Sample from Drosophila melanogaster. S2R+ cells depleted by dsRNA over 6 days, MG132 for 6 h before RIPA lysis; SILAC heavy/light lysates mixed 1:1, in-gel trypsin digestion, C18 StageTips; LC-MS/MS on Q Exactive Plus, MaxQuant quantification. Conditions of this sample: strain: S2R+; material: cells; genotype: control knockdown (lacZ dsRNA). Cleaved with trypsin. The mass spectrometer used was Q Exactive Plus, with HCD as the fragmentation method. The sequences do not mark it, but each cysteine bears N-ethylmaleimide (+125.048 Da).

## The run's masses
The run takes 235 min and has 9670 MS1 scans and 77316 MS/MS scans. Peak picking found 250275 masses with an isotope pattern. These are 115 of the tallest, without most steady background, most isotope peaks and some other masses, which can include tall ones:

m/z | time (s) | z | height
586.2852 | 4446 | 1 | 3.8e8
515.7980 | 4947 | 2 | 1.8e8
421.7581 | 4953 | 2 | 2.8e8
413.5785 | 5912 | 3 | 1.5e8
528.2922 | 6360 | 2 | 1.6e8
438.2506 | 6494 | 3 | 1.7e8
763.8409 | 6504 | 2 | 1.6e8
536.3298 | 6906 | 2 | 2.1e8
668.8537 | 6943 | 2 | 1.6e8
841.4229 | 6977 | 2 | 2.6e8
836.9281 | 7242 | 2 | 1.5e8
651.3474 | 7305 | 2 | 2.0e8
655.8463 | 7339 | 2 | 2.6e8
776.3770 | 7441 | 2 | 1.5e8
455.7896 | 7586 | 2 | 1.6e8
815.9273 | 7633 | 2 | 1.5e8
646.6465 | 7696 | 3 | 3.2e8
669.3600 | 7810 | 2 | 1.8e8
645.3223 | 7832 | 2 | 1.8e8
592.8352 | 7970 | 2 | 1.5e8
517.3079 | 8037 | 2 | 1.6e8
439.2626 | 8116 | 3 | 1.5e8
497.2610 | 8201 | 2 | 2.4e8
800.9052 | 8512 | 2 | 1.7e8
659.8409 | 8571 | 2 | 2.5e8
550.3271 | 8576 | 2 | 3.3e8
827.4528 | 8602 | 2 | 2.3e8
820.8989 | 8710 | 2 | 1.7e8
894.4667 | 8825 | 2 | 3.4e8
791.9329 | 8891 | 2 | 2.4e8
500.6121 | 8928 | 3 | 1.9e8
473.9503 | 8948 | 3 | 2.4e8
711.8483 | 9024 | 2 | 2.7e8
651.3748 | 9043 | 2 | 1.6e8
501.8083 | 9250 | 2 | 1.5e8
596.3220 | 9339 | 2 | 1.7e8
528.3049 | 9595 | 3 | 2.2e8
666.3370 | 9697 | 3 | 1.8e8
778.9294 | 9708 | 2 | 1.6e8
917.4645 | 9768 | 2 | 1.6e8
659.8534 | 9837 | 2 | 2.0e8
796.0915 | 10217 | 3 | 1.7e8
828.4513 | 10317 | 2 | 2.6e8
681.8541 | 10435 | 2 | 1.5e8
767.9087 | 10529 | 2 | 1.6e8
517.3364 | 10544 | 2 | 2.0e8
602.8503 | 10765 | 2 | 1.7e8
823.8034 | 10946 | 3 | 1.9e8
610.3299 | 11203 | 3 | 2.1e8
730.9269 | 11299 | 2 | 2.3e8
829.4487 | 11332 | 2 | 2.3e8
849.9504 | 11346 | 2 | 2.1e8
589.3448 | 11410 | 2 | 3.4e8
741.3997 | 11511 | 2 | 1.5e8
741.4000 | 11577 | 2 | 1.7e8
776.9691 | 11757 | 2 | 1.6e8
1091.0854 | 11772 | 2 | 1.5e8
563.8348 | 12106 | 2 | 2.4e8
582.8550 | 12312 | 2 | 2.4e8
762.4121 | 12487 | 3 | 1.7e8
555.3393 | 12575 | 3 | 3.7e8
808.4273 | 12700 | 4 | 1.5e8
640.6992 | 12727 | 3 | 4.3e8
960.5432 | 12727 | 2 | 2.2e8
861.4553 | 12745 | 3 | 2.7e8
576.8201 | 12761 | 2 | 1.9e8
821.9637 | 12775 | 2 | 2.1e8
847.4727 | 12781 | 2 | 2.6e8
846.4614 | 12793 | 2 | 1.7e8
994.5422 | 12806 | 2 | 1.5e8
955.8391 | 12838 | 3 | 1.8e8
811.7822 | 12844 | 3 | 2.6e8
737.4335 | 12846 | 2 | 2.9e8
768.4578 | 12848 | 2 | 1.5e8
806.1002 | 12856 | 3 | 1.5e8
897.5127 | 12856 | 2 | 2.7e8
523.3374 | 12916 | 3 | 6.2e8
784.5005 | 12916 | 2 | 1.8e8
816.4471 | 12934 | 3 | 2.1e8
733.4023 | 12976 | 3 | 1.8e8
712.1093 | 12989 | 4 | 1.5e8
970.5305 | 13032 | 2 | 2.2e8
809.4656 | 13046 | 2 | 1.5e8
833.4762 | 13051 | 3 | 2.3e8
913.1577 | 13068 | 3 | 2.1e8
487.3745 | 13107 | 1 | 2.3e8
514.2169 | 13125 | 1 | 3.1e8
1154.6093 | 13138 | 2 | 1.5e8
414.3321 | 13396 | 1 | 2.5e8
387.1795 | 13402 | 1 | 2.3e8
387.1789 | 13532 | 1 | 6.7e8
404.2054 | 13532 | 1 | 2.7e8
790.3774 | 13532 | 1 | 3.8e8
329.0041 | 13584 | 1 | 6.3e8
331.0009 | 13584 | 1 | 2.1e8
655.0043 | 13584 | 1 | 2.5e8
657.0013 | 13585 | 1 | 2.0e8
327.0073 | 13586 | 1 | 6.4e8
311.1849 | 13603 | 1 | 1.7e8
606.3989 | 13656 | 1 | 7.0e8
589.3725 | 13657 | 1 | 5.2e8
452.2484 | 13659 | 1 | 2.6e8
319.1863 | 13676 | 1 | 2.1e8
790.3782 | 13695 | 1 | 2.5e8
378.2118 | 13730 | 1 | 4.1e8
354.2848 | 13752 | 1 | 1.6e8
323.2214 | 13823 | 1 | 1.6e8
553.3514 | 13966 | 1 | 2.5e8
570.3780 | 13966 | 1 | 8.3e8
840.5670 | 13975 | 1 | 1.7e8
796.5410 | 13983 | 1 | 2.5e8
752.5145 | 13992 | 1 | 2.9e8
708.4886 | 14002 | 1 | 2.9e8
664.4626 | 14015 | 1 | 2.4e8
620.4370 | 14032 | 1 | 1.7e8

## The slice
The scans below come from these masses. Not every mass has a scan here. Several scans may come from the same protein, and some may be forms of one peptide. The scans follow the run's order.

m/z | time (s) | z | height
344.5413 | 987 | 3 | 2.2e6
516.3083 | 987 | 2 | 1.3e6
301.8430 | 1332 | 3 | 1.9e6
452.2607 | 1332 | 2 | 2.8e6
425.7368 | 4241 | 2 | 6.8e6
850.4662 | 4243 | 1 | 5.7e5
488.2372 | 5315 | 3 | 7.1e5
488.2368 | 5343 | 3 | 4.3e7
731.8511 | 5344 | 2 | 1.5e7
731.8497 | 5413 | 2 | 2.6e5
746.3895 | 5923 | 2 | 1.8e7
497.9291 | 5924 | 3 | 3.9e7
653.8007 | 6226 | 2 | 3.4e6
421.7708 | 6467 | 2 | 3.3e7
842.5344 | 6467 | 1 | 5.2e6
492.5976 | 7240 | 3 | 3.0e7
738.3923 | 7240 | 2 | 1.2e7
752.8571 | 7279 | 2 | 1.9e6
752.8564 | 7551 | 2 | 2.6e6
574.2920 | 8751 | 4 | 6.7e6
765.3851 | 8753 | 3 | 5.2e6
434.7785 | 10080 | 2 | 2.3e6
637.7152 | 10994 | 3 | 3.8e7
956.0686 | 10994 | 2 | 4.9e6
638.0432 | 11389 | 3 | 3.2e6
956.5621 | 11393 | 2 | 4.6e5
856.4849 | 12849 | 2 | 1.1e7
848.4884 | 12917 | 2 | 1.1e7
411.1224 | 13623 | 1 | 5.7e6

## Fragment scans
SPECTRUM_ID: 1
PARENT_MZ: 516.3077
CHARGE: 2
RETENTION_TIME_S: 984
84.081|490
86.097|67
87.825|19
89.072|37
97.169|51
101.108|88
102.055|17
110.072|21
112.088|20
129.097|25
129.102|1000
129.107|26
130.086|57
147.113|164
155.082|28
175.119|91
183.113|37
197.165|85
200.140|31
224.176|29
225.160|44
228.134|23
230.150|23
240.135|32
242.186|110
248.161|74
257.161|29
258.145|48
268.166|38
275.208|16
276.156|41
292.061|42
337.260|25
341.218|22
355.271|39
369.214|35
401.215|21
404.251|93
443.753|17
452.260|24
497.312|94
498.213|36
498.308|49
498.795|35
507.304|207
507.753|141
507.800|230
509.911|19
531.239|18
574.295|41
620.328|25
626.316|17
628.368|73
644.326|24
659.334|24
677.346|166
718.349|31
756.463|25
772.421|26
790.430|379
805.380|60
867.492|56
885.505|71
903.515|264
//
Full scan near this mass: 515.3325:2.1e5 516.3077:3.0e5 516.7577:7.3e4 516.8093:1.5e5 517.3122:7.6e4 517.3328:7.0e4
Possible peptides:
* KLLGTDKEK (very strong, 99%)
Interpreted peaks: 84.081 [immonium K-NH3], 86.097 [immonium L/I], 101.108 [a1+], 102.055 [immonium E], 129.102 [y1-H2O+], 130.086 [y1-NH3+], 147.113 [y1+], 224.176 [b2-H2O+], 225.160 [b2-NH3+], 242.186 [b2+], 258.145 [y2-H2O+], 276.156 [y2+], 337.260 [b3-H2O+], 355.271 [b3+], 404.251 [y3+], 452.260 [y8++], 507.304 [prec-H2O++], 507.800 [prec-NH3++], 620.328 [y5+], 628.368 [b6+], 659.334 [y6-H2O+], 677.346 [y6+], 756.463 [b7+], 772.421 [y7-H2O+], 790.430 [y7+], 867.492 [b8-H2O+], 885.505 [b8+], 903.515 [y8+]

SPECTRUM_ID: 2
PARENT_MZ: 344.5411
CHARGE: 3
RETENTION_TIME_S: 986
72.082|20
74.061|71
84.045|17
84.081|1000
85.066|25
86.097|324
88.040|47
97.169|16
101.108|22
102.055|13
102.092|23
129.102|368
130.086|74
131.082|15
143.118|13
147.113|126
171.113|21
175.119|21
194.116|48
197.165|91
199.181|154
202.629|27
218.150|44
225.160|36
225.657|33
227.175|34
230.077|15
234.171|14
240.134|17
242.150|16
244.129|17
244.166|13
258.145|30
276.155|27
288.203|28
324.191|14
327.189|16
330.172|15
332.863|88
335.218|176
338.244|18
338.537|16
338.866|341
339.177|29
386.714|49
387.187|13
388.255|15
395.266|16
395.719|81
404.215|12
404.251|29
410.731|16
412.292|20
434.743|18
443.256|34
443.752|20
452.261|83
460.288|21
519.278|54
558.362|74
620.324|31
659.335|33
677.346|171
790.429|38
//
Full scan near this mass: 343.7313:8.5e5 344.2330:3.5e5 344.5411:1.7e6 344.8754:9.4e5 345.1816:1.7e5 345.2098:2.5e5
Same neutral mass as scan 1, at another charge and at about the same time. Recurring here: that scan's y1+, y2+, y3+, y5+, y6+, y7+ and y8++.
Possible peptides:
* KLLGTDKEK (very strong, 99%)
Interpreted peaks: 74.061 [y1++], 84.045 [immonium E-H2O], 84.081 [immonium K-NH3], 86.097 [immonium L/I], 88.040 [immonium D], 101.108 [a1+], 102.055 [immonium E], 129.102 [y1-H2O+], 130.086 [y1-NH3+], 143.118 [internal LG-CO], 147.113 [y1+], 171.113 [internal LG], 194.116 [y3-NH3++], 199.181 [internal LL-CO], 202.629 [y3++], 225.160 [b2-NH3+], 227.175 [internal LL], 244.129 [internal DK], 258.145 [y2-H2O+], 276.155 [y2+], 330.172 [y6-H2O++], 338.244 [b3-NH3+], 338.537 [prec-H2O+++], 338.866 [prec-NH3+++], 339.177 [y6++], 386.714 [y7-H2O++], 387.187 [internal LGTD], 395.266 [b4-NH3+], 395.719 [y7++], 404.251 [y3+], 412.292 [b4+], 434.743 [b8-NH3++], 443.256 [b8++], 443.752 [y8-NH3++], 452.261 [y8++], 519.278 [y4+], 620.324 [y5+], 659.335 [y6-H2O+], 677.346 [y6+], 790.429 [y7+]

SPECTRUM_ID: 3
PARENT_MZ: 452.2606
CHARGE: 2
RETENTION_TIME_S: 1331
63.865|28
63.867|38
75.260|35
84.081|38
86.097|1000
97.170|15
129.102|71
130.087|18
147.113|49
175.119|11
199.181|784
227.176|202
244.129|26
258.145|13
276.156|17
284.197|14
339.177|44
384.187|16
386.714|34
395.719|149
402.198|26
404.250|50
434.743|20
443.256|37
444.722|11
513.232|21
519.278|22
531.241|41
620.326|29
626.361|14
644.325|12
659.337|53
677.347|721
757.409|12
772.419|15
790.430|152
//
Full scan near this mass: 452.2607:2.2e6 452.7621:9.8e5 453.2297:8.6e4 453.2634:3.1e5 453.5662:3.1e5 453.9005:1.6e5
Against scan 1, the neutral mass is about 128.09 Da lighter. Recurring here: that scan's y1+, y2+, y3+, y5+, y6+ and y7+. Moved by the same mass: that scan's b3+ to 227.176 (b2+ here), b8+ to 757.409 (b7+ here).
Possible peptides:
* LLGTDKEK (very strong, 99%)
Interpreted peaks: 84.081 [immonium K-NH3], 86.097 [immonium L/I], 129.102 [y1-H2O+], 130.087 [y1-NH3+], 147.113 [y1+], 199.181 [a2+], 227.176 [b2+], 244.129 [internal DK], 258.145 [y2-H2O+], 276.156 [y2+], 284.197 [b3+], 339.177 [y6++], 386.714 [y7-H2O++], 395.719 [y7++], 402.198 [internal GTDK], 404.250 [y3+], 443.256 [prec-H2O++], 519.278 [y4+], 620.326 [y5+], 659.337 [y6-H2O+], 677.347 [y6+], 757.409 [b7+], 772.419 [y7-H2O+], 790.430 [y7+]

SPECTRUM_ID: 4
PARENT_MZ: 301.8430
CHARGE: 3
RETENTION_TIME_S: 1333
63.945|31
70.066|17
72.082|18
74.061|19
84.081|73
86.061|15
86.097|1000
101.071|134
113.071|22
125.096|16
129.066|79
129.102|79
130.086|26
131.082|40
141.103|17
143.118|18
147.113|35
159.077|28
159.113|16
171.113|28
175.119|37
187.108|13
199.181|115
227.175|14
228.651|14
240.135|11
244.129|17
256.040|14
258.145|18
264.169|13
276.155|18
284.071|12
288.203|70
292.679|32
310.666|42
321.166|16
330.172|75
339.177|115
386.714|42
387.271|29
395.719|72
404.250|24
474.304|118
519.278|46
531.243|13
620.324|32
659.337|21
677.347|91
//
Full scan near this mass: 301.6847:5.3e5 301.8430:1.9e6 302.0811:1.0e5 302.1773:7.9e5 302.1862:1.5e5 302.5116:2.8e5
The same neutral mass as scan 3, in a different charge state and at about the same time. Shared peaks include scan 3's y1+, y2+, y3+, y4+, y5+, y6+, y6++ and y7++.
Possible peptides:
* LLGTDKEK (very strong, 99%)
Interpreted peaks: 74.061 [y1++], 84.081 [immonium K-NH3], 86.097 [immonium L/I], 129.102 [y1-H2O+], 130.086 [y1-NH3+], 131.082 [internal GT-CO], 143.118 [internal LG-CO], 147.113 [y1+], 159.077 [internal GT], 171.113 [internal LG], 199.181 [a2+], 227.175 [b2+], 244.129 [internal DK], 258.145 [y2-H2O+], 276.155 [y2+], 310.666 [y5++], 330.172 [y6-H2O++], 339.177 [y6++], 386.714 [y7-H2O++], 395.719 [y7++], 404.250 [y3+], 519.278 [y4+], 620.324 [y5+], 659.337 [y6-H2O+], 677.347 [y6+]

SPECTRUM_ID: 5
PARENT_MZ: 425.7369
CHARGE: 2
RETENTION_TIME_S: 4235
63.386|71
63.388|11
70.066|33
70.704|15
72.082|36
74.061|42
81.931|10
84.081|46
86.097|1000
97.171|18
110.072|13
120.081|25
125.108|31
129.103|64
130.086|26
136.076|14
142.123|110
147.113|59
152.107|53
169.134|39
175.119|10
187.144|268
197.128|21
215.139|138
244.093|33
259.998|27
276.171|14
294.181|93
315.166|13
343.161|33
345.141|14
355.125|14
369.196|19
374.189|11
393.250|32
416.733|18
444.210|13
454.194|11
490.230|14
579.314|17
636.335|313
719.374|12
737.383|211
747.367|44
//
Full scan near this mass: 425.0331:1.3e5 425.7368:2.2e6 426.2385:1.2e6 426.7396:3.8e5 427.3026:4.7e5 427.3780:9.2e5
Possible peptides:
* LTGGEVFK (very strong, 99%)
Interpreted peaks: 72.082 [immonium V], 74.061 [immonium T], 84.081 [immonium K-NH3], 86.097 [immonium L/I], 120.081 [immonium F], 129.103 [y1-H2O+], 130.086 [y1-NH3+], 147.113 [y1+], 187.144 [a2+], 197.128 [b2-H2O+], 215.139 [b2+], 244.093 [internal GGE], 276.171 [y2-H2O+], 294.181 [y2+], 343.161 [internal GGEV], 345.141 [internal TGGE], 369.196 [y7++], 393.250 [y3+], 416.733 [prec-H2O++], 579.314 [y5+], 636.335 [y6+], 719.374 [y7-H2O+], 737.383 [y7+]

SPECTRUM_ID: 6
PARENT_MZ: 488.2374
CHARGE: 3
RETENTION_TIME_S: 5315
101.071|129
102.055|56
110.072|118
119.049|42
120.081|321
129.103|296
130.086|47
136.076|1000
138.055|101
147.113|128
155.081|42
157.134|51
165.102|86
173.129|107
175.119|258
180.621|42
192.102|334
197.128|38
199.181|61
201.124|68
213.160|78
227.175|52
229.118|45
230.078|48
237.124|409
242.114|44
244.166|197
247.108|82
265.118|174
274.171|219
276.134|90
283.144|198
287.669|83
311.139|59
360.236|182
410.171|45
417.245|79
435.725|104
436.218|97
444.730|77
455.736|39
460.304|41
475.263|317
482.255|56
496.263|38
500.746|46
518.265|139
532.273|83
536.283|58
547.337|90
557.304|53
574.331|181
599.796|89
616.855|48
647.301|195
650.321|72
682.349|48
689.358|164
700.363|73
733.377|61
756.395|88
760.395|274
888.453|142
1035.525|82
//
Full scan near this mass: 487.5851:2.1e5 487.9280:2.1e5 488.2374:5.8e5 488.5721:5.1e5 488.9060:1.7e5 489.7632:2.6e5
Possible peptides:
* YTYFQADVDGKR (very strong, 99%)
Interpreted peaks: 101.071 [immonium Q], 120.081 [immonium F], 136.076 [immonium Y], 175.119 [y1+], 180.621 [y3++], 237.124 [a2+], 247.108 [b2-H2O+], 265.118 [b2+], 276.134 [internal FQ], 283.144 [internal YF-CO], 287.669 [y5++], 311.139 [internal YF], 360.236 [y3+], 410.171 [b3-H2O+], 435.725 [y8-H2O++], 436.218 [y8-NH3++], 444.730 [y8++], 475.263 [y4+], 518.265 [y9++], 557.304 [y5-NH3+], 574.331 [y5+], 599.796 [y10++], 650.321 [y11++], 689.358 [y6+], 760.395 [y7+], 888.453 [y8+], 1035.525 [y9+]

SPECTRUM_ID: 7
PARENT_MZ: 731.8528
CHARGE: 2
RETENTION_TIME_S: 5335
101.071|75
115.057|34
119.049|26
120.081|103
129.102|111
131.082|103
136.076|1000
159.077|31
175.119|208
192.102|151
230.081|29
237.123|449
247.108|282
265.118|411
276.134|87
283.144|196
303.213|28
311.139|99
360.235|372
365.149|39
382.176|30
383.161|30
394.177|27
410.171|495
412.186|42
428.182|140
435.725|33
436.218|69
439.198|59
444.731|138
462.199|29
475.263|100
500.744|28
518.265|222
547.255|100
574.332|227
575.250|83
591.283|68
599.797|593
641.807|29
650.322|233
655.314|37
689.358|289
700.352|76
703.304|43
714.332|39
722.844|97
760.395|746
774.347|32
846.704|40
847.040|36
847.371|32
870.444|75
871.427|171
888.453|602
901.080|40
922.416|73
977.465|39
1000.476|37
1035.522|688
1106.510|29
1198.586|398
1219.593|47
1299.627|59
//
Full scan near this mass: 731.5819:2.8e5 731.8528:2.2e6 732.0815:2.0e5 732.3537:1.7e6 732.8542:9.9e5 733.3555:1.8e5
Same neutral mass as scan 6, in a different charge state and at about the same time. Shared peaks include that scan's y6+, y7+, y8+, y8++, y9+, y9++, y10++ and y11++.
Possible peptides:
* YTYFQADVDGKR (very strong, 99%)
Interpreted peaks: 101.071 [immonium Q], 120.081 [immonium F], 136.076 [immonium Y], 175.119 [y1+], 237.123 [a2+], 247.108 [b2-H2O+], 265.118 [b2+], 276.134 [internal FQ], 283.144 [internal YF-CO], 303.213 [y2+], 311.139 [internal YF], 360.235 [y3+], 394.177 [internal TYF-H2O], 410.171 [b3-H2O+], 412.186 [internal TYF], 428.182 [b3+], 435.725 [y8-H2O++], 436.218 [y8-NH3++], 439.198 [internal YFQ], 444.731 [y8++], 462.199 [internal FQAD], 475.263 [y4+], 518.265 [y9++], 547.255 [a4+], 574.332 [y5+], 575.250 [b4+], 591.283 [y10-NH3++], 599.797 [y10++], 641.807 [y11-NH3++], 650.322 [y11++], 689.358 [y6+], 703.304 [b5+], 722.844 [prec-H2O++], 760.395 [y7+], 774.347 [b6+], 870.444 [y8-H2O+], 871.427 [y8-NH3+], 888.453 [y8+], 1035.522 [y9+], 1198.586 [y10+], 1299.627 [y11+]

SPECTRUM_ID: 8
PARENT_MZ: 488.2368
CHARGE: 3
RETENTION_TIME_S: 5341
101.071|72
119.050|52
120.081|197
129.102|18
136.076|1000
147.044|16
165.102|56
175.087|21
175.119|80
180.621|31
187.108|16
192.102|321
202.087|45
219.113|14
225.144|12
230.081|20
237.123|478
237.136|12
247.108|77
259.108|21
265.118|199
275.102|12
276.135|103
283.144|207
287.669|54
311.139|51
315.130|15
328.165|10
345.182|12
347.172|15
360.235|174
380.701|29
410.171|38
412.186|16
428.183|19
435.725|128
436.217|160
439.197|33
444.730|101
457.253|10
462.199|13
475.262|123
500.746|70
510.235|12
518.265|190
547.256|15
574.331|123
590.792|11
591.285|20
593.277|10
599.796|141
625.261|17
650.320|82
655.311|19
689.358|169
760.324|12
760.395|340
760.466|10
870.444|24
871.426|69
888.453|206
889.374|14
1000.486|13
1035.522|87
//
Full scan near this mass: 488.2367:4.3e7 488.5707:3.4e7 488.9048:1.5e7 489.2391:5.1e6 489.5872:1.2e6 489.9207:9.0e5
The same precursor as scan 6 and at about the same time. Recurring here: scan 6's y6+, y7+, y8+, y8++, y9+, y9++, y10++ and y11++.
Possible peptides:
* YTYFQADVDGKR (very strong, 99%)
Interpreted peaks: 101.071 [immonium Q], 120.081 [immonium F], 136.076 [immonium Y], 175.119 [y1+], 180.621 [y3++], 237.123 [a2+], 247.108 [b2-H2O+], 265.118 [b2+], 276.135 [internal FQ], 283.144 [internal YF-CO], 287.669 [y5++], 311.139 [internal YF], 315.130 [internal QAD], 345.182 [y6++], 347.172 [internal FQA], 360.235 [y3+], 380.701 [y7++], 410.171 [b3-H2O+], 412.186 [internal TYF], 428.183 [b3+], 435.725 [y8-H2O++], 436.217 [y8-NH3++], 439.197 [internal YFQ], 444.730 [y8++], 457.253 [y4-H2O+], 462.199 [internal FQAD], 475.262 [y4+], 510.235 [internal YFQA], 518.265 [y9++], 574.331 [y5+], 590.792 [y10-H2O++], 591.285 [y10-NH3++], 599.796 [y10++], 650.320 [y11++], 689.358 [y6+], 760.395 [y7+], 870.444 [y8-H2O+], 871.426 [y8-NH3+], 888.453 [y8+], 889.374 [b7+], 1035.522 [y9+]

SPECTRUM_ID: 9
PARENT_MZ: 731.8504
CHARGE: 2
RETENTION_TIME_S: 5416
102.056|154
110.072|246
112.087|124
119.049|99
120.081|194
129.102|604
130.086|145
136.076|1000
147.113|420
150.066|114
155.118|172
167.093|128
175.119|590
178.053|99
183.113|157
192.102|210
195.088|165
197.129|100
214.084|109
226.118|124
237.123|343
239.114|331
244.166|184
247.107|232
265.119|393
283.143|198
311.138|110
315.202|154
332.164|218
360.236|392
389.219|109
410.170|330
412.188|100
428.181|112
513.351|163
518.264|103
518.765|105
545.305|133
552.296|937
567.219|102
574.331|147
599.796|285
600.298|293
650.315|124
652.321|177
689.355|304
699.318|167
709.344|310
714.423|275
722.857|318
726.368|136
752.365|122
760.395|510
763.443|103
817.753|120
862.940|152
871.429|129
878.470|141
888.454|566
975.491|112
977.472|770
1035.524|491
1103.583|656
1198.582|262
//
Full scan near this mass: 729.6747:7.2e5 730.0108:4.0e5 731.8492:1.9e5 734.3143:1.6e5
Same neutral mass as scan 8, in a different charge state. Recurring here: that scan's y5+, y6+, y7+, y8+, y9+, y9++, y10++ and y11++.
Possible peptides:
* YTYFQADVDGKR (very strong, 99%)
Interpreted peaks: 112.087 [immonium R-NH3], 120.081 [immonium F], 136.076 [immonium Y], 175.119 [y1+], 237.123 [a2+], 247.107 [b2-H2O+], 265.119 [b2+], 283.143 [internal YF-CO], 311.138 [internal YF], 360.236 [y3+], 410.170 [b3-H2O+], 412.188 [internal TYF], 428.181 [b3+], 518.264 [y9++], 518.765 [y9++ iso1], 574.331 [y5+], 599.796 [y10++], 600.298 [y10++ iso1], 650.315 [y11++], 689.355 [y6+], 760.395 [y7+], 871.429 [y8-NH3+], 888.454 [y8+], 1035.524 [y9+], 1198.582 [y10+]

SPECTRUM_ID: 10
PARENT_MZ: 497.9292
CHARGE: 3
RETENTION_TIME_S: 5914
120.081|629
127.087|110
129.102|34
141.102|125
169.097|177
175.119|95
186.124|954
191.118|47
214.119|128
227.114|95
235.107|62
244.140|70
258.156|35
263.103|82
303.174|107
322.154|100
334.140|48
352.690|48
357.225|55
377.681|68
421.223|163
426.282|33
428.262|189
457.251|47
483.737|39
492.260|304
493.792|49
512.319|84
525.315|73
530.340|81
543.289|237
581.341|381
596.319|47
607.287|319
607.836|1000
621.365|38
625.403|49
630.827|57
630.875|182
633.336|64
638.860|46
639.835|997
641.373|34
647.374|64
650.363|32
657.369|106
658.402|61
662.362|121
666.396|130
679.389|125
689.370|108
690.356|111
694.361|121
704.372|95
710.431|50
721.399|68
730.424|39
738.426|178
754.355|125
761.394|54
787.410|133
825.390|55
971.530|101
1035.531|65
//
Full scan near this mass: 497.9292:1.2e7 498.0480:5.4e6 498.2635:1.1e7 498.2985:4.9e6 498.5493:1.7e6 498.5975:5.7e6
Possible peptides:
* NVSRPIAFDAVM(ox)R (very strong, 99%)
Interpreted peaks: 120.081 [immonium F], 175.119 [y1+], 186.124 [a2+], 214.119 [b2+], 235.107 [internal FD-CO], 244.140 [internal SR], 258.156 [y2-CH4SO+], 263.103 [internal FD], 322.154 [y2+], 334.140 [internal AFD], 357.225 [y3-CH4SO+], 377.681 [y6++], 421.223 [y3+], 428.262 [y4-CH4SO+], 457.251 [b4+], 492.260 [y4+], 543.289 [y5-CH4SO+], 596.319 [y10++], 607.287 [y5+], 607.836 [y11-CH4SO++], 630.827 [y11-H2O++], 639.835 [y11++], 650.363 [b6-NH3+], 657.369 [y12-CH4SO++], 689.370 [y12++], 690.356 [y6-CH4SO+], 710.431 [a7+], 721.399 [b7-NH3+], 738.426 [b7+], 754.355 [y6+], 761.394 [y7-CH4SO+], 825.390 [y7+], 971.530 [y9-CH4SO+], 1035.531 [y9+]
Likely co-fragmented peptide: RLLELAPRPDVAQQVRK (4+), giving 512.319 [b4+], 530.340 [y4+], 625.403 [b5+], 658.402 [y5+]

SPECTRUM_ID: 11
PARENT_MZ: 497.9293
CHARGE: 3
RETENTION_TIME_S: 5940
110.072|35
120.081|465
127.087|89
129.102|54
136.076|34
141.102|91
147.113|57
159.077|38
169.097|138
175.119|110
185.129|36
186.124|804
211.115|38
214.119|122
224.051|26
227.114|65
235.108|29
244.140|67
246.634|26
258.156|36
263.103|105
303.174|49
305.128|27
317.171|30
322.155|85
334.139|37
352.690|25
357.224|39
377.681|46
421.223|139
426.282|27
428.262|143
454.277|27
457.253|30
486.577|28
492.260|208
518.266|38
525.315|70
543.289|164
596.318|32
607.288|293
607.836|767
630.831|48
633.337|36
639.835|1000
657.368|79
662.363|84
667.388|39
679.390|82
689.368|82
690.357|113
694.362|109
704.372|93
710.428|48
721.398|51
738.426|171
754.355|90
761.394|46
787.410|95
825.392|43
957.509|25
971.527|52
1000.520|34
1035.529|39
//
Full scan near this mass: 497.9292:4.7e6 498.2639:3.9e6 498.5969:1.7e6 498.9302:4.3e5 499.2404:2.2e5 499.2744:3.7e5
Same precursor as scan 10 and at about the same time. Recurring here: that scan's y5+, y6+, y6++, y7+, y9+, y10++, y11++ and y12++.
Possible peptides:
* NVSRPIAFDAVM(ox)R (very strong, 99%)
Interpreted peaks: 120.081 [immonium F], 175.119 [y1+], 185.129 [internal IA], 186.124 [a2+], 211.115 [y3++], 214.119 [b2+], 235.108 [internal FD-CO], 244.140 [internal SR], 246.634 [y4++], 258.156 [y2-CH4SO+], 263.103 [internal FD], 305.128 [y2-NH3+], 322.155 [y2+], 334.139 [internal AFD], 357.224 [y3-CH4SO+], 377.681 [y6++], 421.223 [y3+], 428.262 [y4-CH4SO+], 454.277 [internal SRPI], 457.253 [b4+], 492.260 [y4+], 518.266 [y9++], 543.289 [y5-CH4SO+], 596.318 [y10++], 607.288 [y5+], 607.836 [y11-CH4SO++], 630.831 [y11-H2O++], 639.835 [y11++], 657.368 [y12-CH4SO++], 667.388 [b6+], 689.368 [y12++], 690.357 [y6-CH4SO+], 710.428 [a7+], 721.398 [b7-NH3+], 738.426 [b7+], 754.355 [y6+], 761.394 [y7-CH4SO+], 825.392 [y7+], 971.527 [y9-CH4SO+], 1000.520 [b9+], 1035.529 [y9+]

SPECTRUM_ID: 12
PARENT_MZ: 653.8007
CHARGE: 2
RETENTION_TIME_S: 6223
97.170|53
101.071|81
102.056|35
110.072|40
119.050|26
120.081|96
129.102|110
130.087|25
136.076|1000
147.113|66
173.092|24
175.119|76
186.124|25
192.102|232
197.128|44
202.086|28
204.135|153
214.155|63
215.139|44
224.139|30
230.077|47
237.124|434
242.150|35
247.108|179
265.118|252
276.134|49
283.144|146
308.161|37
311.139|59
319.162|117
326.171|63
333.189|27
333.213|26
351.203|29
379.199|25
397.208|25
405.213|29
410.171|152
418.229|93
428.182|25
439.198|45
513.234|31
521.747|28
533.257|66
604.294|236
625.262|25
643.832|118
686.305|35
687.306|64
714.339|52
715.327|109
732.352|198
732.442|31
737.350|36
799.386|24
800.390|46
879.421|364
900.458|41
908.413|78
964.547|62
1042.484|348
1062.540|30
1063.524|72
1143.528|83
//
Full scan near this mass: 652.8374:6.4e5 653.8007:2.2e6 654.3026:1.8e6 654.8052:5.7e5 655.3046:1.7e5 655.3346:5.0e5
Against scan 9, this peptide measures about 156.10 Da lighter. Shared peaks include scan 9's b2+ and b3+. Moved by the same mass: scan 9's y3+ to 204.135 (y2+ here), y5+ to 418.229 (y4+ here), y6+ to 533.257 (y5+ here), y7+ to 604.294 (y6+ here), y8+ to 732.352 (y7+ here).
Possible peptides:
* YTYFQADVDGK (very strong, 99%)
Interpreted peaks: 101.071 [immonium Q], 120.081 [immonium F], 129.102 [y1-H2O+], 130.087 [y1-NH3+], 136.076 [immonium Y], 147.113 [y1+], 186.124 [y2-H2O+], 204.135 [y2+], 237.124 [a2+], 247.108 [b2-H2O+], 265.118 [b2+], 276.134 [internal FQ], 283.144 [internal YF-CO], 311.139 [internal YF], 319.162 [y3+], 410.171 [b3-H2O+], 418.229 [y4+], 428.182 [b3+], 439.198 [internal YFQ], 513.234 [y9-NH3++], 521.747 [y9++], 533.257 [y5+], 604.294 [y6+], 714.339 [y7-H2O+], 715.327 [y7-NH3+], 732.352 [y7+], 879.421 [y8+], 1042.484 [y9+], 1143.528 [y10+]

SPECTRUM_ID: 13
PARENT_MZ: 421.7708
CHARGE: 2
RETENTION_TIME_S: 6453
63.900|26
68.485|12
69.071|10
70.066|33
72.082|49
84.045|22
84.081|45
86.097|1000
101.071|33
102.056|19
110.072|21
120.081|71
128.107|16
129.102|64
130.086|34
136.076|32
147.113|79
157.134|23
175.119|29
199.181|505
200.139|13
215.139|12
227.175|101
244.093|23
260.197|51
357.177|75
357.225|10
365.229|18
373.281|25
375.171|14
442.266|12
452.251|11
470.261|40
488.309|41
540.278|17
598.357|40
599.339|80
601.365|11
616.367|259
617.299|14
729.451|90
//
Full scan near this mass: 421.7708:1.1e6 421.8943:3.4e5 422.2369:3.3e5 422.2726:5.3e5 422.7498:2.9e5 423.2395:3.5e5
Possible peptides:
* LIQDIIK (very strong, 99%)
Interpreted peaks: 84.045 [immonium Q-NH3], 84.081 [immonium K-NH3], 86.097 [immonium L/I], 101.071 [immonium Q], 129.102 [y1-H2O+], 130.086 [y1-NH3+], 147.113 [y1+], 199.181 [a2+], 227.175 [b2+], 244.093 [internal QD], 260.197 [y2+], 357.177 [internal IQD], 365.229 [y6++], 373.281 [y3+], 442.266 [a4+], 452.251 [b4-H2O+], 470.261 [b4+], 488.309 [y4+], 598.357 [y5-H2O+], 599.339 [y5-NH3+], 616.367 [y5+], 729.451 [y6+]

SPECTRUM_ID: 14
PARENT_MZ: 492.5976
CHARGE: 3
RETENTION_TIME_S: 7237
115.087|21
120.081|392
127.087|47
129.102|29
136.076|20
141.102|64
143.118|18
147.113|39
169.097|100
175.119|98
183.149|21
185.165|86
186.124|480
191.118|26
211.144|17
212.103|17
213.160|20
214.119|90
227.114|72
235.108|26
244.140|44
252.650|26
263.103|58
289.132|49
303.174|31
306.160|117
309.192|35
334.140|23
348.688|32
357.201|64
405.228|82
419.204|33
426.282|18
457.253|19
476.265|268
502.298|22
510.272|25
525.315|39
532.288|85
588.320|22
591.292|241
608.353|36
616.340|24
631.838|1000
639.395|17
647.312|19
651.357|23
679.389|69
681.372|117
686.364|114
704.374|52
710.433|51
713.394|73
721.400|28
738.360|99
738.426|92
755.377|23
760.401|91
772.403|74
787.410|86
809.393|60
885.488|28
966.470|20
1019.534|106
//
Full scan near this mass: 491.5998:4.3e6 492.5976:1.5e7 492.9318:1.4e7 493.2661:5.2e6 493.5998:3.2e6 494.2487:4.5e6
Compared with scan 10, the neutral mass is about 15.99 Da lighter. Recurring here: that scan's b2+, b4+, b7+ and y1+. Shifted by that mass: scan 10's y2+ to 306.160, y3+ to 405.228, y4+ to 476.265, y5+ to 591.292, y6+ to 738.360.
Possible peptides:
* NVSRPIAFDAVMR (very strong, 99%)
Interpreted peaks: 120.081 [immonium F], 175.119 [y1+], 183.149 [internal PI-CO], 186.124 [a2+], 211.144 [internal PI], 214.119 [b2+], 235.108 [internal FD-CO], 244.140 [internal SR], 263.103 [internal FD], 289.132 [y2-NH3+], 306.160 [y2+], 334.140 [internal AFD], 405.228 [y3+], 457.253 [b4+], 476.265 [y4+], 510.272 [y9++], 588.320 [y10++], 591.292 [y5+], 631.838 [y11++], 681.372 [y12++], 710.433 [a7+], 721.400 [b7-NH3+], 738.360 [y6+], 738.426 [b7+], 809.393 [y7+], 885.488 [b8+], 1019.534 [y9+]

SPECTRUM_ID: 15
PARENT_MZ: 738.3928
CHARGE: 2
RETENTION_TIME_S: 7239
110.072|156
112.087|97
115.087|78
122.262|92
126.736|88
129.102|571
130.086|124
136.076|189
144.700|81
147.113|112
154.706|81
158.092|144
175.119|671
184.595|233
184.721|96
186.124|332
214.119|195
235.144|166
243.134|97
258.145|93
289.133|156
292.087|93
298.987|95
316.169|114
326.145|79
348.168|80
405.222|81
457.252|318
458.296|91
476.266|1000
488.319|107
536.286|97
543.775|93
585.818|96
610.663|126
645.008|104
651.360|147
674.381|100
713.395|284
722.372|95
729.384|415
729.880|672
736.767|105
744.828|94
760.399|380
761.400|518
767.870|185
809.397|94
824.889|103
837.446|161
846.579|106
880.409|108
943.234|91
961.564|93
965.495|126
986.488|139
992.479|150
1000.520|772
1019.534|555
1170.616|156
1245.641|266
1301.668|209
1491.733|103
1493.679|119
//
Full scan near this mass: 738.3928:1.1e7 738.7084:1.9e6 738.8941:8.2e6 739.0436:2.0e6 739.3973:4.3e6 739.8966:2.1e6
Same neutral mass as scan 14, at another charge and at about the same time. Recurring here: that scan's b2+, b4+, y1+, y4+, y7+ and y9+.
Possible peptides:
* NVSRPIAFDAVMR (very strong, 99%)
Interpreted peaks: 112.087 [immonium R-NH3], 158.092 [y1-NH3+], 175.119 [y1+], 186.124 [a2+], 214.119 [b2+], 289.133 [y2-NH3+], 457.252 [b4+], 476.266 [y4+], 536.286 [b10++], 585.818 [b11++], 729.384 [prec-H2O++], 729.880 [prec-NH3++], 809.397 [y7+], 1000.520 [b9+], 1019.534 [y9+], 1245.641 [y11-NH3+], 1301.668 [b12+]

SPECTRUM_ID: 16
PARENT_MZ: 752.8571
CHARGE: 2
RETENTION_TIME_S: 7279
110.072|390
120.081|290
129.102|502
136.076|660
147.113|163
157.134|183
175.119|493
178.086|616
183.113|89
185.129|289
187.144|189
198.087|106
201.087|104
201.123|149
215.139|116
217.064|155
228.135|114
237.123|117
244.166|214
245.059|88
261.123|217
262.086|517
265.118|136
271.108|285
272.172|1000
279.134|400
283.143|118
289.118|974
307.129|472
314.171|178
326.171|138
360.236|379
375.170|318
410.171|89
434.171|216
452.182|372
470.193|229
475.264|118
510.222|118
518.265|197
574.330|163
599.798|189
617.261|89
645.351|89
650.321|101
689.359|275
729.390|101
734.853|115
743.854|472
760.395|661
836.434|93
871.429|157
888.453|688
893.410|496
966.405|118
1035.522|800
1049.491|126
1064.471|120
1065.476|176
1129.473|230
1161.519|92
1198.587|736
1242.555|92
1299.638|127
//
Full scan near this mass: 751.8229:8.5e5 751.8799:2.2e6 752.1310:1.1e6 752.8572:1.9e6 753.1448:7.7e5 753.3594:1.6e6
Compared with scan 7, the neutral mass is about 42.01 Da heavier. Recurring here: that scan's y7+, y8+, y9+, y9++, y10+, y10++, y11+ and y11++. Moved by the same mass: scan 7's b2+ to 307.129, b3+ to 470.193, b4+ to 617.261.
Possible peptides:
* (ac)-YTYFQADVDGKR (strong, 90%)
Interpreted peaks: 120.081 [immonium F], 136.076 [immonium Y], 175.119 [y1+], 178.086 [a1+], 237.123 [internal TY-CO], 265.118 [internal TY], 279.134 [a2+], 289.118 [b2-H2O+], 307.129 [b2+], 360.236 [y3+], 452.182 [b3-H2O+], 470.193 [b3+], 475.264 [y4+], 518.265 [y9++], 574.330 [y5+], 599.798 [y10++], 617.261 [b4+], 650.321 [y11++], 689.359 [y6+], 743.854 [prec-H2O++], 760.395 [y7+], 871.429 [y8-NH3+], 888.453 [y8+], 1035.522 [y9+], 1198.587 [y10+], 1299.638 [y11+]

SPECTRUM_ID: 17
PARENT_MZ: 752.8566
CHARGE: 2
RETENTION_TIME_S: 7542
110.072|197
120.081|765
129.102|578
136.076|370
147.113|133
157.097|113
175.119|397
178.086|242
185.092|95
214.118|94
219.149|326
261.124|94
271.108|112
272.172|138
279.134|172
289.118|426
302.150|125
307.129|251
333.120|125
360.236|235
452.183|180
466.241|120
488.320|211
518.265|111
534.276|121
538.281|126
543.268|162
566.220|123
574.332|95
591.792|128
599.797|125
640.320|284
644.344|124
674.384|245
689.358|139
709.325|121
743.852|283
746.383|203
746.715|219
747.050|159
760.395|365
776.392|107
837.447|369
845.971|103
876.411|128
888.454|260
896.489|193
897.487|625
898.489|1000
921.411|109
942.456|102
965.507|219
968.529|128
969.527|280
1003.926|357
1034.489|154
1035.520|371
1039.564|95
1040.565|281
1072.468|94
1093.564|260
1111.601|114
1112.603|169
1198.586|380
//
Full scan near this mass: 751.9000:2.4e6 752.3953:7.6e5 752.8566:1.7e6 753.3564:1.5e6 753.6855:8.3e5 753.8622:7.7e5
Same precursor as scan 16, but 4 min later. Recurring here: scan 16's y5+, y6+, y7+, y8+, y9+, y9++, y10+ and y10++.
Possible peptides:
* (ac)-YTYFQADVDGKR (moderate, 75%)
Interpreted peaks: 120.081 [immonium F], 136.076 [immonium Y], 175.119 [y1+], 178.086 [a1+], 279.134 [a2+], 289.118 [b2-H2O+], 307.129 [b2+], 360.236 [y3+], 452.183 [b3-H2O+], 518.265 [y9++], 574.332 [y5+], 599.797 [y10++], 689.358 [y6+], 743.852 [prec-H2O++], 760.395 [y7+], 888.454 [y8+], 1035.520 [y9+], 1198.586 [y10+]

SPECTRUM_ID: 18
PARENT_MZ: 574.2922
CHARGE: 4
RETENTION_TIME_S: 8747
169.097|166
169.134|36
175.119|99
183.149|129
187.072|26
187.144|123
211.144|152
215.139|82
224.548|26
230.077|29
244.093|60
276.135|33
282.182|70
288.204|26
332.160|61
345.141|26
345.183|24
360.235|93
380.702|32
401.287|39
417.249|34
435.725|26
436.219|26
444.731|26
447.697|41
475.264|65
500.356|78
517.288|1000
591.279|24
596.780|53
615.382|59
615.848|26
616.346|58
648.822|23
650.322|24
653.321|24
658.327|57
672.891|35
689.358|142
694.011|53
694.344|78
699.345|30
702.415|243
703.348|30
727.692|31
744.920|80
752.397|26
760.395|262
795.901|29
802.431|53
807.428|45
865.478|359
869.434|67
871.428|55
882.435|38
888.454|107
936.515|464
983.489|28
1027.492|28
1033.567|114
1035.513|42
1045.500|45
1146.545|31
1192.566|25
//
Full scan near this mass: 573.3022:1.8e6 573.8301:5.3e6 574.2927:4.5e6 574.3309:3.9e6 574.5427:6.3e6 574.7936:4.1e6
Against scan 7, this peptide measures about 831.45 Da heavier. Recurring here: scan 7's y3+, y4+, y6+, y7+, y8+, y8++, y9+ and y11++.
Possible peptides:
* LTGGEVFKYTYFQADVDGKR (very strong, 99%)
Interpreted peaks: 175.119 [y1+], 187.144 [a2+], 215.139 [b2+], 244.093 [internal GGE], 345.141 [internal TGGE], 345.183 [y6++], 360.235 [y3+], 380.702 [y7++], 435.725 [y8-H2O++], 436.219 [y8-NH3++], 444.731 [y8++], 475.264 [y4+], 591.279 [y10-NH3++], 650.322 [y11++], 689.358 [y6+], 694.011 [y18+++], 694.344 [y18+++ iso1], 727.692 [y19+++], 760.395 [y7+], 795.901 [y13++], 869.434 [y14++], 871.428 [y8-NH3+], 888.454 [y8+], 983.489 [y16++], 1035.513 [y9+]
Likely co-fragmented peptide: LPAYSDVLLR (2+), giving 211.144 [b2+], 282.182 [b3+], 288.204 [y2+], 401.287 [y3+], 500.356 [y4+], 615.382 [y5+], 702.415 [y6+], 865.478 [y7+], 936.515 [y8+], 1033.567 [y9+]

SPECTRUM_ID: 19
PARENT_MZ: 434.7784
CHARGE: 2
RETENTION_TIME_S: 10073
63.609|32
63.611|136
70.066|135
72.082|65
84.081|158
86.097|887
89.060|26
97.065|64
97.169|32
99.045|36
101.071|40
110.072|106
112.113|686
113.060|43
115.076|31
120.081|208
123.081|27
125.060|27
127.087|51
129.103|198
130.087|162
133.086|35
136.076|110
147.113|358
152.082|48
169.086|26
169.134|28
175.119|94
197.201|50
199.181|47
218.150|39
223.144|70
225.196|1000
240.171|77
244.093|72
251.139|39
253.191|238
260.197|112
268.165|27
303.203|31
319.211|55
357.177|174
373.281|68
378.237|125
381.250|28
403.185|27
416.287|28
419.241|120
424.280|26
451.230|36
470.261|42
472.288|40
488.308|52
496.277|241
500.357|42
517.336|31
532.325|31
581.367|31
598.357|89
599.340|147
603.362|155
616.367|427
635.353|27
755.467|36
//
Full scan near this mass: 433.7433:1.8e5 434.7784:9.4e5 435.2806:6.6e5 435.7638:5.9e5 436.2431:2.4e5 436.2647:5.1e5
Possible peptides: unassigned

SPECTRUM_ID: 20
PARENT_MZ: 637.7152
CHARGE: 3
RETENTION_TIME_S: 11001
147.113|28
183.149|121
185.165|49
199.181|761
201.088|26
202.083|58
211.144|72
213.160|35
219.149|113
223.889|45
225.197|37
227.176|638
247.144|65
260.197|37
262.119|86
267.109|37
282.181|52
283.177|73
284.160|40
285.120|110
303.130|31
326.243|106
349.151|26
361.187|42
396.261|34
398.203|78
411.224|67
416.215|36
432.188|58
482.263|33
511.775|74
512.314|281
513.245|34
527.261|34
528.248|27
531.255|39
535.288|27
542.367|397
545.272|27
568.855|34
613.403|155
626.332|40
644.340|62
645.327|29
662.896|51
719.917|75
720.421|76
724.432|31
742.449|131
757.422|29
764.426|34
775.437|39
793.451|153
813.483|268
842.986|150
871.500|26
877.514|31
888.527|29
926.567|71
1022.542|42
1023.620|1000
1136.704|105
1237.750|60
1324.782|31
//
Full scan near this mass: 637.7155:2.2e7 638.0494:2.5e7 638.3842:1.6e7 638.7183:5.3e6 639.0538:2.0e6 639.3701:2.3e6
Possible peptides:
* LLVFNSTLPIAEAPGKLK (very strong, 99%)
Interpreted peaks: 147.113 [y1+], 183.149 [internal LP-CO], 185.165 [internal LV-CO], 199.181 [a2+], 201.088 [internal AE], 202.083 [internal NS], 211.144 [internal LP], 213.160 [internal LV], 219.149 [internal VF-CO], 227.176 [b2+], 247.144 [internal VF], 260.197 [y2+], 262.119 [internal FN], 282.181 [internal PIA], 283.177 [internal PGK], 285.120 [internal NST-H2O], 303.130 [internal NST], 326.243 [b3+], 349.151 [internal FNS], 361.187 [internal VFN], 396.261 [internal PGKL], 411.224 [internal PIAE], 416.215 [internal NSTL], 482.263 [internal PIAEA], 512.314 [y10++], 542.367 [y5+], 568.855 [y11++], 613.403 [y6+], 662.896 [y13++], 719.917 [y14++], 720.421 [y14++ iso1], 724.432 [y7-H2O+], 742.449 [y7+], 757.422 [b7-H2O+], 775.437 [b7+], 793.451 [y15++], 813.483 [y8+], 842.986 [y16++], 871.500 [b8-NH3+], 888.527 [b8+], 926.567 [y9+], 1023.620 [y10+], 1136.704 [y11+], 1237.750 [y12+], 1324.782 [y13+]

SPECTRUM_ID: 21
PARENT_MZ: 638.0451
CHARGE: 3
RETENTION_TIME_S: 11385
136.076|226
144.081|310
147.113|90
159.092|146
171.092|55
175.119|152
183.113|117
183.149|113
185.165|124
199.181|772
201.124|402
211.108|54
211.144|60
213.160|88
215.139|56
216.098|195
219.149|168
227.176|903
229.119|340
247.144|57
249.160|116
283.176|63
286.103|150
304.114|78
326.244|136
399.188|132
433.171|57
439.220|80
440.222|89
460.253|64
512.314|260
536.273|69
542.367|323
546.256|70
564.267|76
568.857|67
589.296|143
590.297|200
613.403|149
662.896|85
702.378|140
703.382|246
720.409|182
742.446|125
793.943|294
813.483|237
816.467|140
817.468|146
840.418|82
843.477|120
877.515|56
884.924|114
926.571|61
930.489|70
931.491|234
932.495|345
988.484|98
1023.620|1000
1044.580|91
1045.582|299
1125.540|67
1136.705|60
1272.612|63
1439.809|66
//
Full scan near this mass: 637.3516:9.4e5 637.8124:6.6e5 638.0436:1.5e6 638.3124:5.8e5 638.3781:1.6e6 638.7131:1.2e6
Against scan 20, this peptide measures about 0.99 Da heavier. Shared peaks include that scan's y7+, y8+, y9+, y10+, y10++, y11+, y11++ and y13++. Shifted by that mass, divided by the ion's charge: that scan's y14++ to 720.409, y15++ to 793.943, y16++ to 843.477.
Possible peptides:
* LLVFN(deam)STLPIAEAPGKLK (very strong, 99%)
Interpreted peaks: 147.113 [y1+], 183.149 [internal LP-CO], 185.165 [internal LV-CO], 199.181 [a2+], 211.144 [internal LP], 213.160 [internal LV], 215.139 [internal TL], 219.149 [internal VF-CO], 227.176 [b2+], 247.144 [internal VF], 283.176 [internal PGK], 286.103 [internal N(deam)ST-H2O], 304.114 [internal N(deam)ST], 326.244 [b3+], 512.314 [y10++], 542.367 [y5+], 568.857 [y11++], 613.403 [y6+], 662.896 [y13++], 720.409 [y14++], 742.446 [y7+], 793.943 [y15++], 813.483 [y8+], 843.477 [y16++], 926.571 [y9+], 1023.620 [y10+], 1136.705 [y11+], 1439.809 [y14+]

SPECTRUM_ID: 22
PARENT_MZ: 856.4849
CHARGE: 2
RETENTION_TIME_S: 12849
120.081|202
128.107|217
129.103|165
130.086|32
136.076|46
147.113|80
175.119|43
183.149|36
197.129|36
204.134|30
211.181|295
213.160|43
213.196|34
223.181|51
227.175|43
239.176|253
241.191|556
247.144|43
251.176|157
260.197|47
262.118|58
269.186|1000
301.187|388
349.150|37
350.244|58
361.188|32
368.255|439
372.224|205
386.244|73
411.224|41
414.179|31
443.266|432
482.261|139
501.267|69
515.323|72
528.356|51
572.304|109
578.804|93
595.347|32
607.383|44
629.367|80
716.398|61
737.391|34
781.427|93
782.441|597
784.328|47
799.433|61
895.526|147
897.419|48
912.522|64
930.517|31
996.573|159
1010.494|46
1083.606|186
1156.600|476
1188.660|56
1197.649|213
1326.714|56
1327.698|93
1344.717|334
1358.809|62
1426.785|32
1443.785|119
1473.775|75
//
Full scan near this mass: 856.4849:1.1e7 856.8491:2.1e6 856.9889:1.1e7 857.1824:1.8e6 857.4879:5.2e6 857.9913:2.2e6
Possible peptides:
* (ac)-LLVFNSTLPIAEAPGK (moderate, 80%)
Interpreted peaks: 120.081 [immonium F], 128.107 [a1+], 129.103 [y1-H2O+], 130.086 [y1-NH3+], 147.113 [y1+], 204.134 [y2+], 213.160 [internal LV], 241.191 [a2+], 247.144 [internal VF], 251.176 [b2-H2O+], 262.118 [internal FN], 269.186 [b2+], 301.187 [y3+], 349.150 [internal FNS], 350.244 [b3-H2O+], 361.188 [internal VFN], 368.255 [b3+], 372.224 [y4+], 411.224 [internal PIAE], 482.261 [internal PIAEA], 501.267 [y5+], 515.323 [b4+], 572.304 [y6+], 629.367 [b5+], 716.398 [b6+], 782.441 [y8+], 799.433 [b7-H2O+], 895.526 [y9+], 912.522 [b8-H2O+], 996.573 [y10+], 1083.606 [y11+], 1197.649 [y12+], 1326.714 [y13-H2O+], 1327.698 [y13-NH3+], 1344.717 [y13+], 1443.785 [y14+]

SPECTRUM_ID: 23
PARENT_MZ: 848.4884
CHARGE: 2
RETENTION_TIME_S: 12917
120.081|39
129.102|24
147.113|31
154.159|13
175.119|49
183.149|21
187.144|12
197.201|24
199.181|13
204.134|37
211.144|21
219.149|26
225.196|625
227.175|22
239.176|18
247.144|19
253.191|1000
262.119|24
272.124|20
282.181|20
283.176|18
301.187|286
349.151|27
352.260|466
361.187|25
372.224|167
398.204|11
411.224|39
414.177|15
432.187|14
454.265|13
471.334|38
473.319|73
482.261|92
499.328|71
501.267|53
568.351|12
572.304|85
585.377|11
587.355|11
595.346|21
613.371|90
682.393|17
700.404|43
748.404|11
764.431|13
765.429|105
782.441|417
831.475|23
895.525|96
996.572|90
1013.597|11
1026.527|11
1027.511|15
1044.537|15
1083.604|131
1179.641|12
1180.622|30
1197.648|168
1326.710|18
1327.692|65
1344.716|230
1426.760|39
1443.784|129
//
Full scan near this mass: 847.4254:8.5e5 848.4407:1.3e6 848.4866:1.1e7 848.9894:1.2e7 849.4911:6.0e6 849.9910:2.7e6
Possible peptides:
* (+26)-LLVFNSTLPIAEAPGK (strong, 85%)
Interpreted peaks: 120.081 [immonium F], 129.102 [y1-H2O+], 147.113 [y1+], 183.149 [internal LP-CO], 204.134 [y2+], 211.144 [internal LP], 219.149 [internal VF-CO], 225.196 [a2+], 247.144 [internal VF], 253.191 [b2+], 262.119 [internal FN], 272.124 [internal AEA], 282.181 [internal PIA], 283.176 [y3-H2O+], 301.187 [y3+], 349.151 [internal FNS], 352.260 [b3+], 361.187 [internal VFN], 372.224 [y4+], 411.224 [internal PIAE], 471.334 [a4+], 482.261 [internal PIAEA], 499.328 [b4+], 501.267 [y5+], 572.304 [y6+], 585.377 [a5+], 613.371 [b5+], 682.393 [b6-H2O+], 700.404 [b6+], 764.431 [y8-H2O+], 782.441 [y8+], 895.525 [y9+], 996.572 [y10+], 1083.604 [y11+], 1179.641 [y12-H2O+], 1180.622 [y12-NH3+], 1197.648 [y12+], 1326.710 [y13-H2O+], 1327.692 [y13-NH3+], 1344.716 [y13+], 1426.760 [y14-NH3+], 1443.784 [y14+]

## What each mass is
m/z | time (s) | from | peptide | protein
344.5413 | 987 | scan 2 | KLLGTDKEK | Sec24CD
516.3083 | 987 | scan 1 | KLLGTDKEK | Sec24CD
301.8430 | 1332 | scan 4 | LLGTDKEK | Sec24CD
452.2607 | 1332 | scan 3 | LLGTDKEK | Sec24CD
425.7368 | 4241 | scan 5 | LTGGEVFK | Sec24CD
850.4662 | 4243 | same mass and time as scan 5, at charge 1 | LTGGEVFK | Sec24CD
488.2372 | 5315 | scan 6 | YTYFQADVDGKR | Sec24CD
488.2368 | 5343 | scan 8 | YTYFQADVDGKR | Sec24CD
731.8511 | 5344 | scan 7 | YTYFQADVDGKR | Sec24CD
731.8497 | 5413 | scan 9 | YTYFQADVDGKR | Sec24CD
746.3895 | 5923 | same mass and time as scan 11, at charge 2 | NVSRPIAFDAVM(ox)R | Sec24CD
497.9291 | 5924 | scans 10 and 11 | NVSRPIAFDAVM(ox)R | Sec24CD
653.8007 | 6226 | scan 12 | YTYFQADVDGK | Sec24CD
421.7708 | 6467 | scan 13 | LIQDIIK | Sec24CD
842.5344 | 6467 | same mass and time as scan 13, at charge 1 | LIQDIIK | Sec24CD
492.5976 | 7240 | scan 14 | NVSRPIAFDAVMR | Sec24CD
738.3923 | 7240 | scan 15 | NVSRPIAFDAVMR | Sec24CD
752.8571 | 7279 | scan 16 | (ac)-YTYFQADVDGKR | Sec24CD
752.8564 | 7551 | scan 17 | (ac)-YTYFQADVDGKR (uncertain) | Sec24CD, if the peptide is right
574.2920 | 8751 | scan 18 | LTGGEVFKYTYFQADVDGKR | Sec24CD
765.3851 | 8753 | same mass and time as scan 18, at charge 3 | LTGGEVFKYTYFQADVDGKR | Sec24CD
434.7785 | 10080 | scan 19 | not assigned | -
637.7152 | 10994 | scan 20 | LLVFNSTLPIAEAPGKLK | Sec24CD
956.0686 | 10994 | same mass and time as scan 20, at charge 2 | LLVFNSTLPIAEAPGKLK | Sec24CD
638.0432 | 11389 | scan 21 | LLVFN(deam)STLPIAEAPGKLK | Sec24CD
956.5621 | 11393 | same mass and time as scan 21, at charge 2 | LLVFN(deam)STLPIAEAPGKLK | Sec24CD
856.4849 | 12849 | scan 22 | (ac)-LLVFNSTLPIAEAPGK (uncertain) | Sec24CD, if the peptide is right
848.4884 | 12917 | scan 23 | (+26)-LLVFNSTLPIAEAPGK | Sec24CD
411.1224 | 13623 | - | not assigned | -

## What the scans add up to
- Scans 1, 2, 3, 4, 5, 6, 7, 8, 9, 10, 11, 12, 13, 14, 15, 16, 18, 20, 21 and 23: 10 peptides of Secretory 24CD, isoform C (Sec24CD, M9PC99). These scans cover residues 739-756, 762-770 and 815-854 of its 1231 residues. Scans 17 and 22 may belong here too.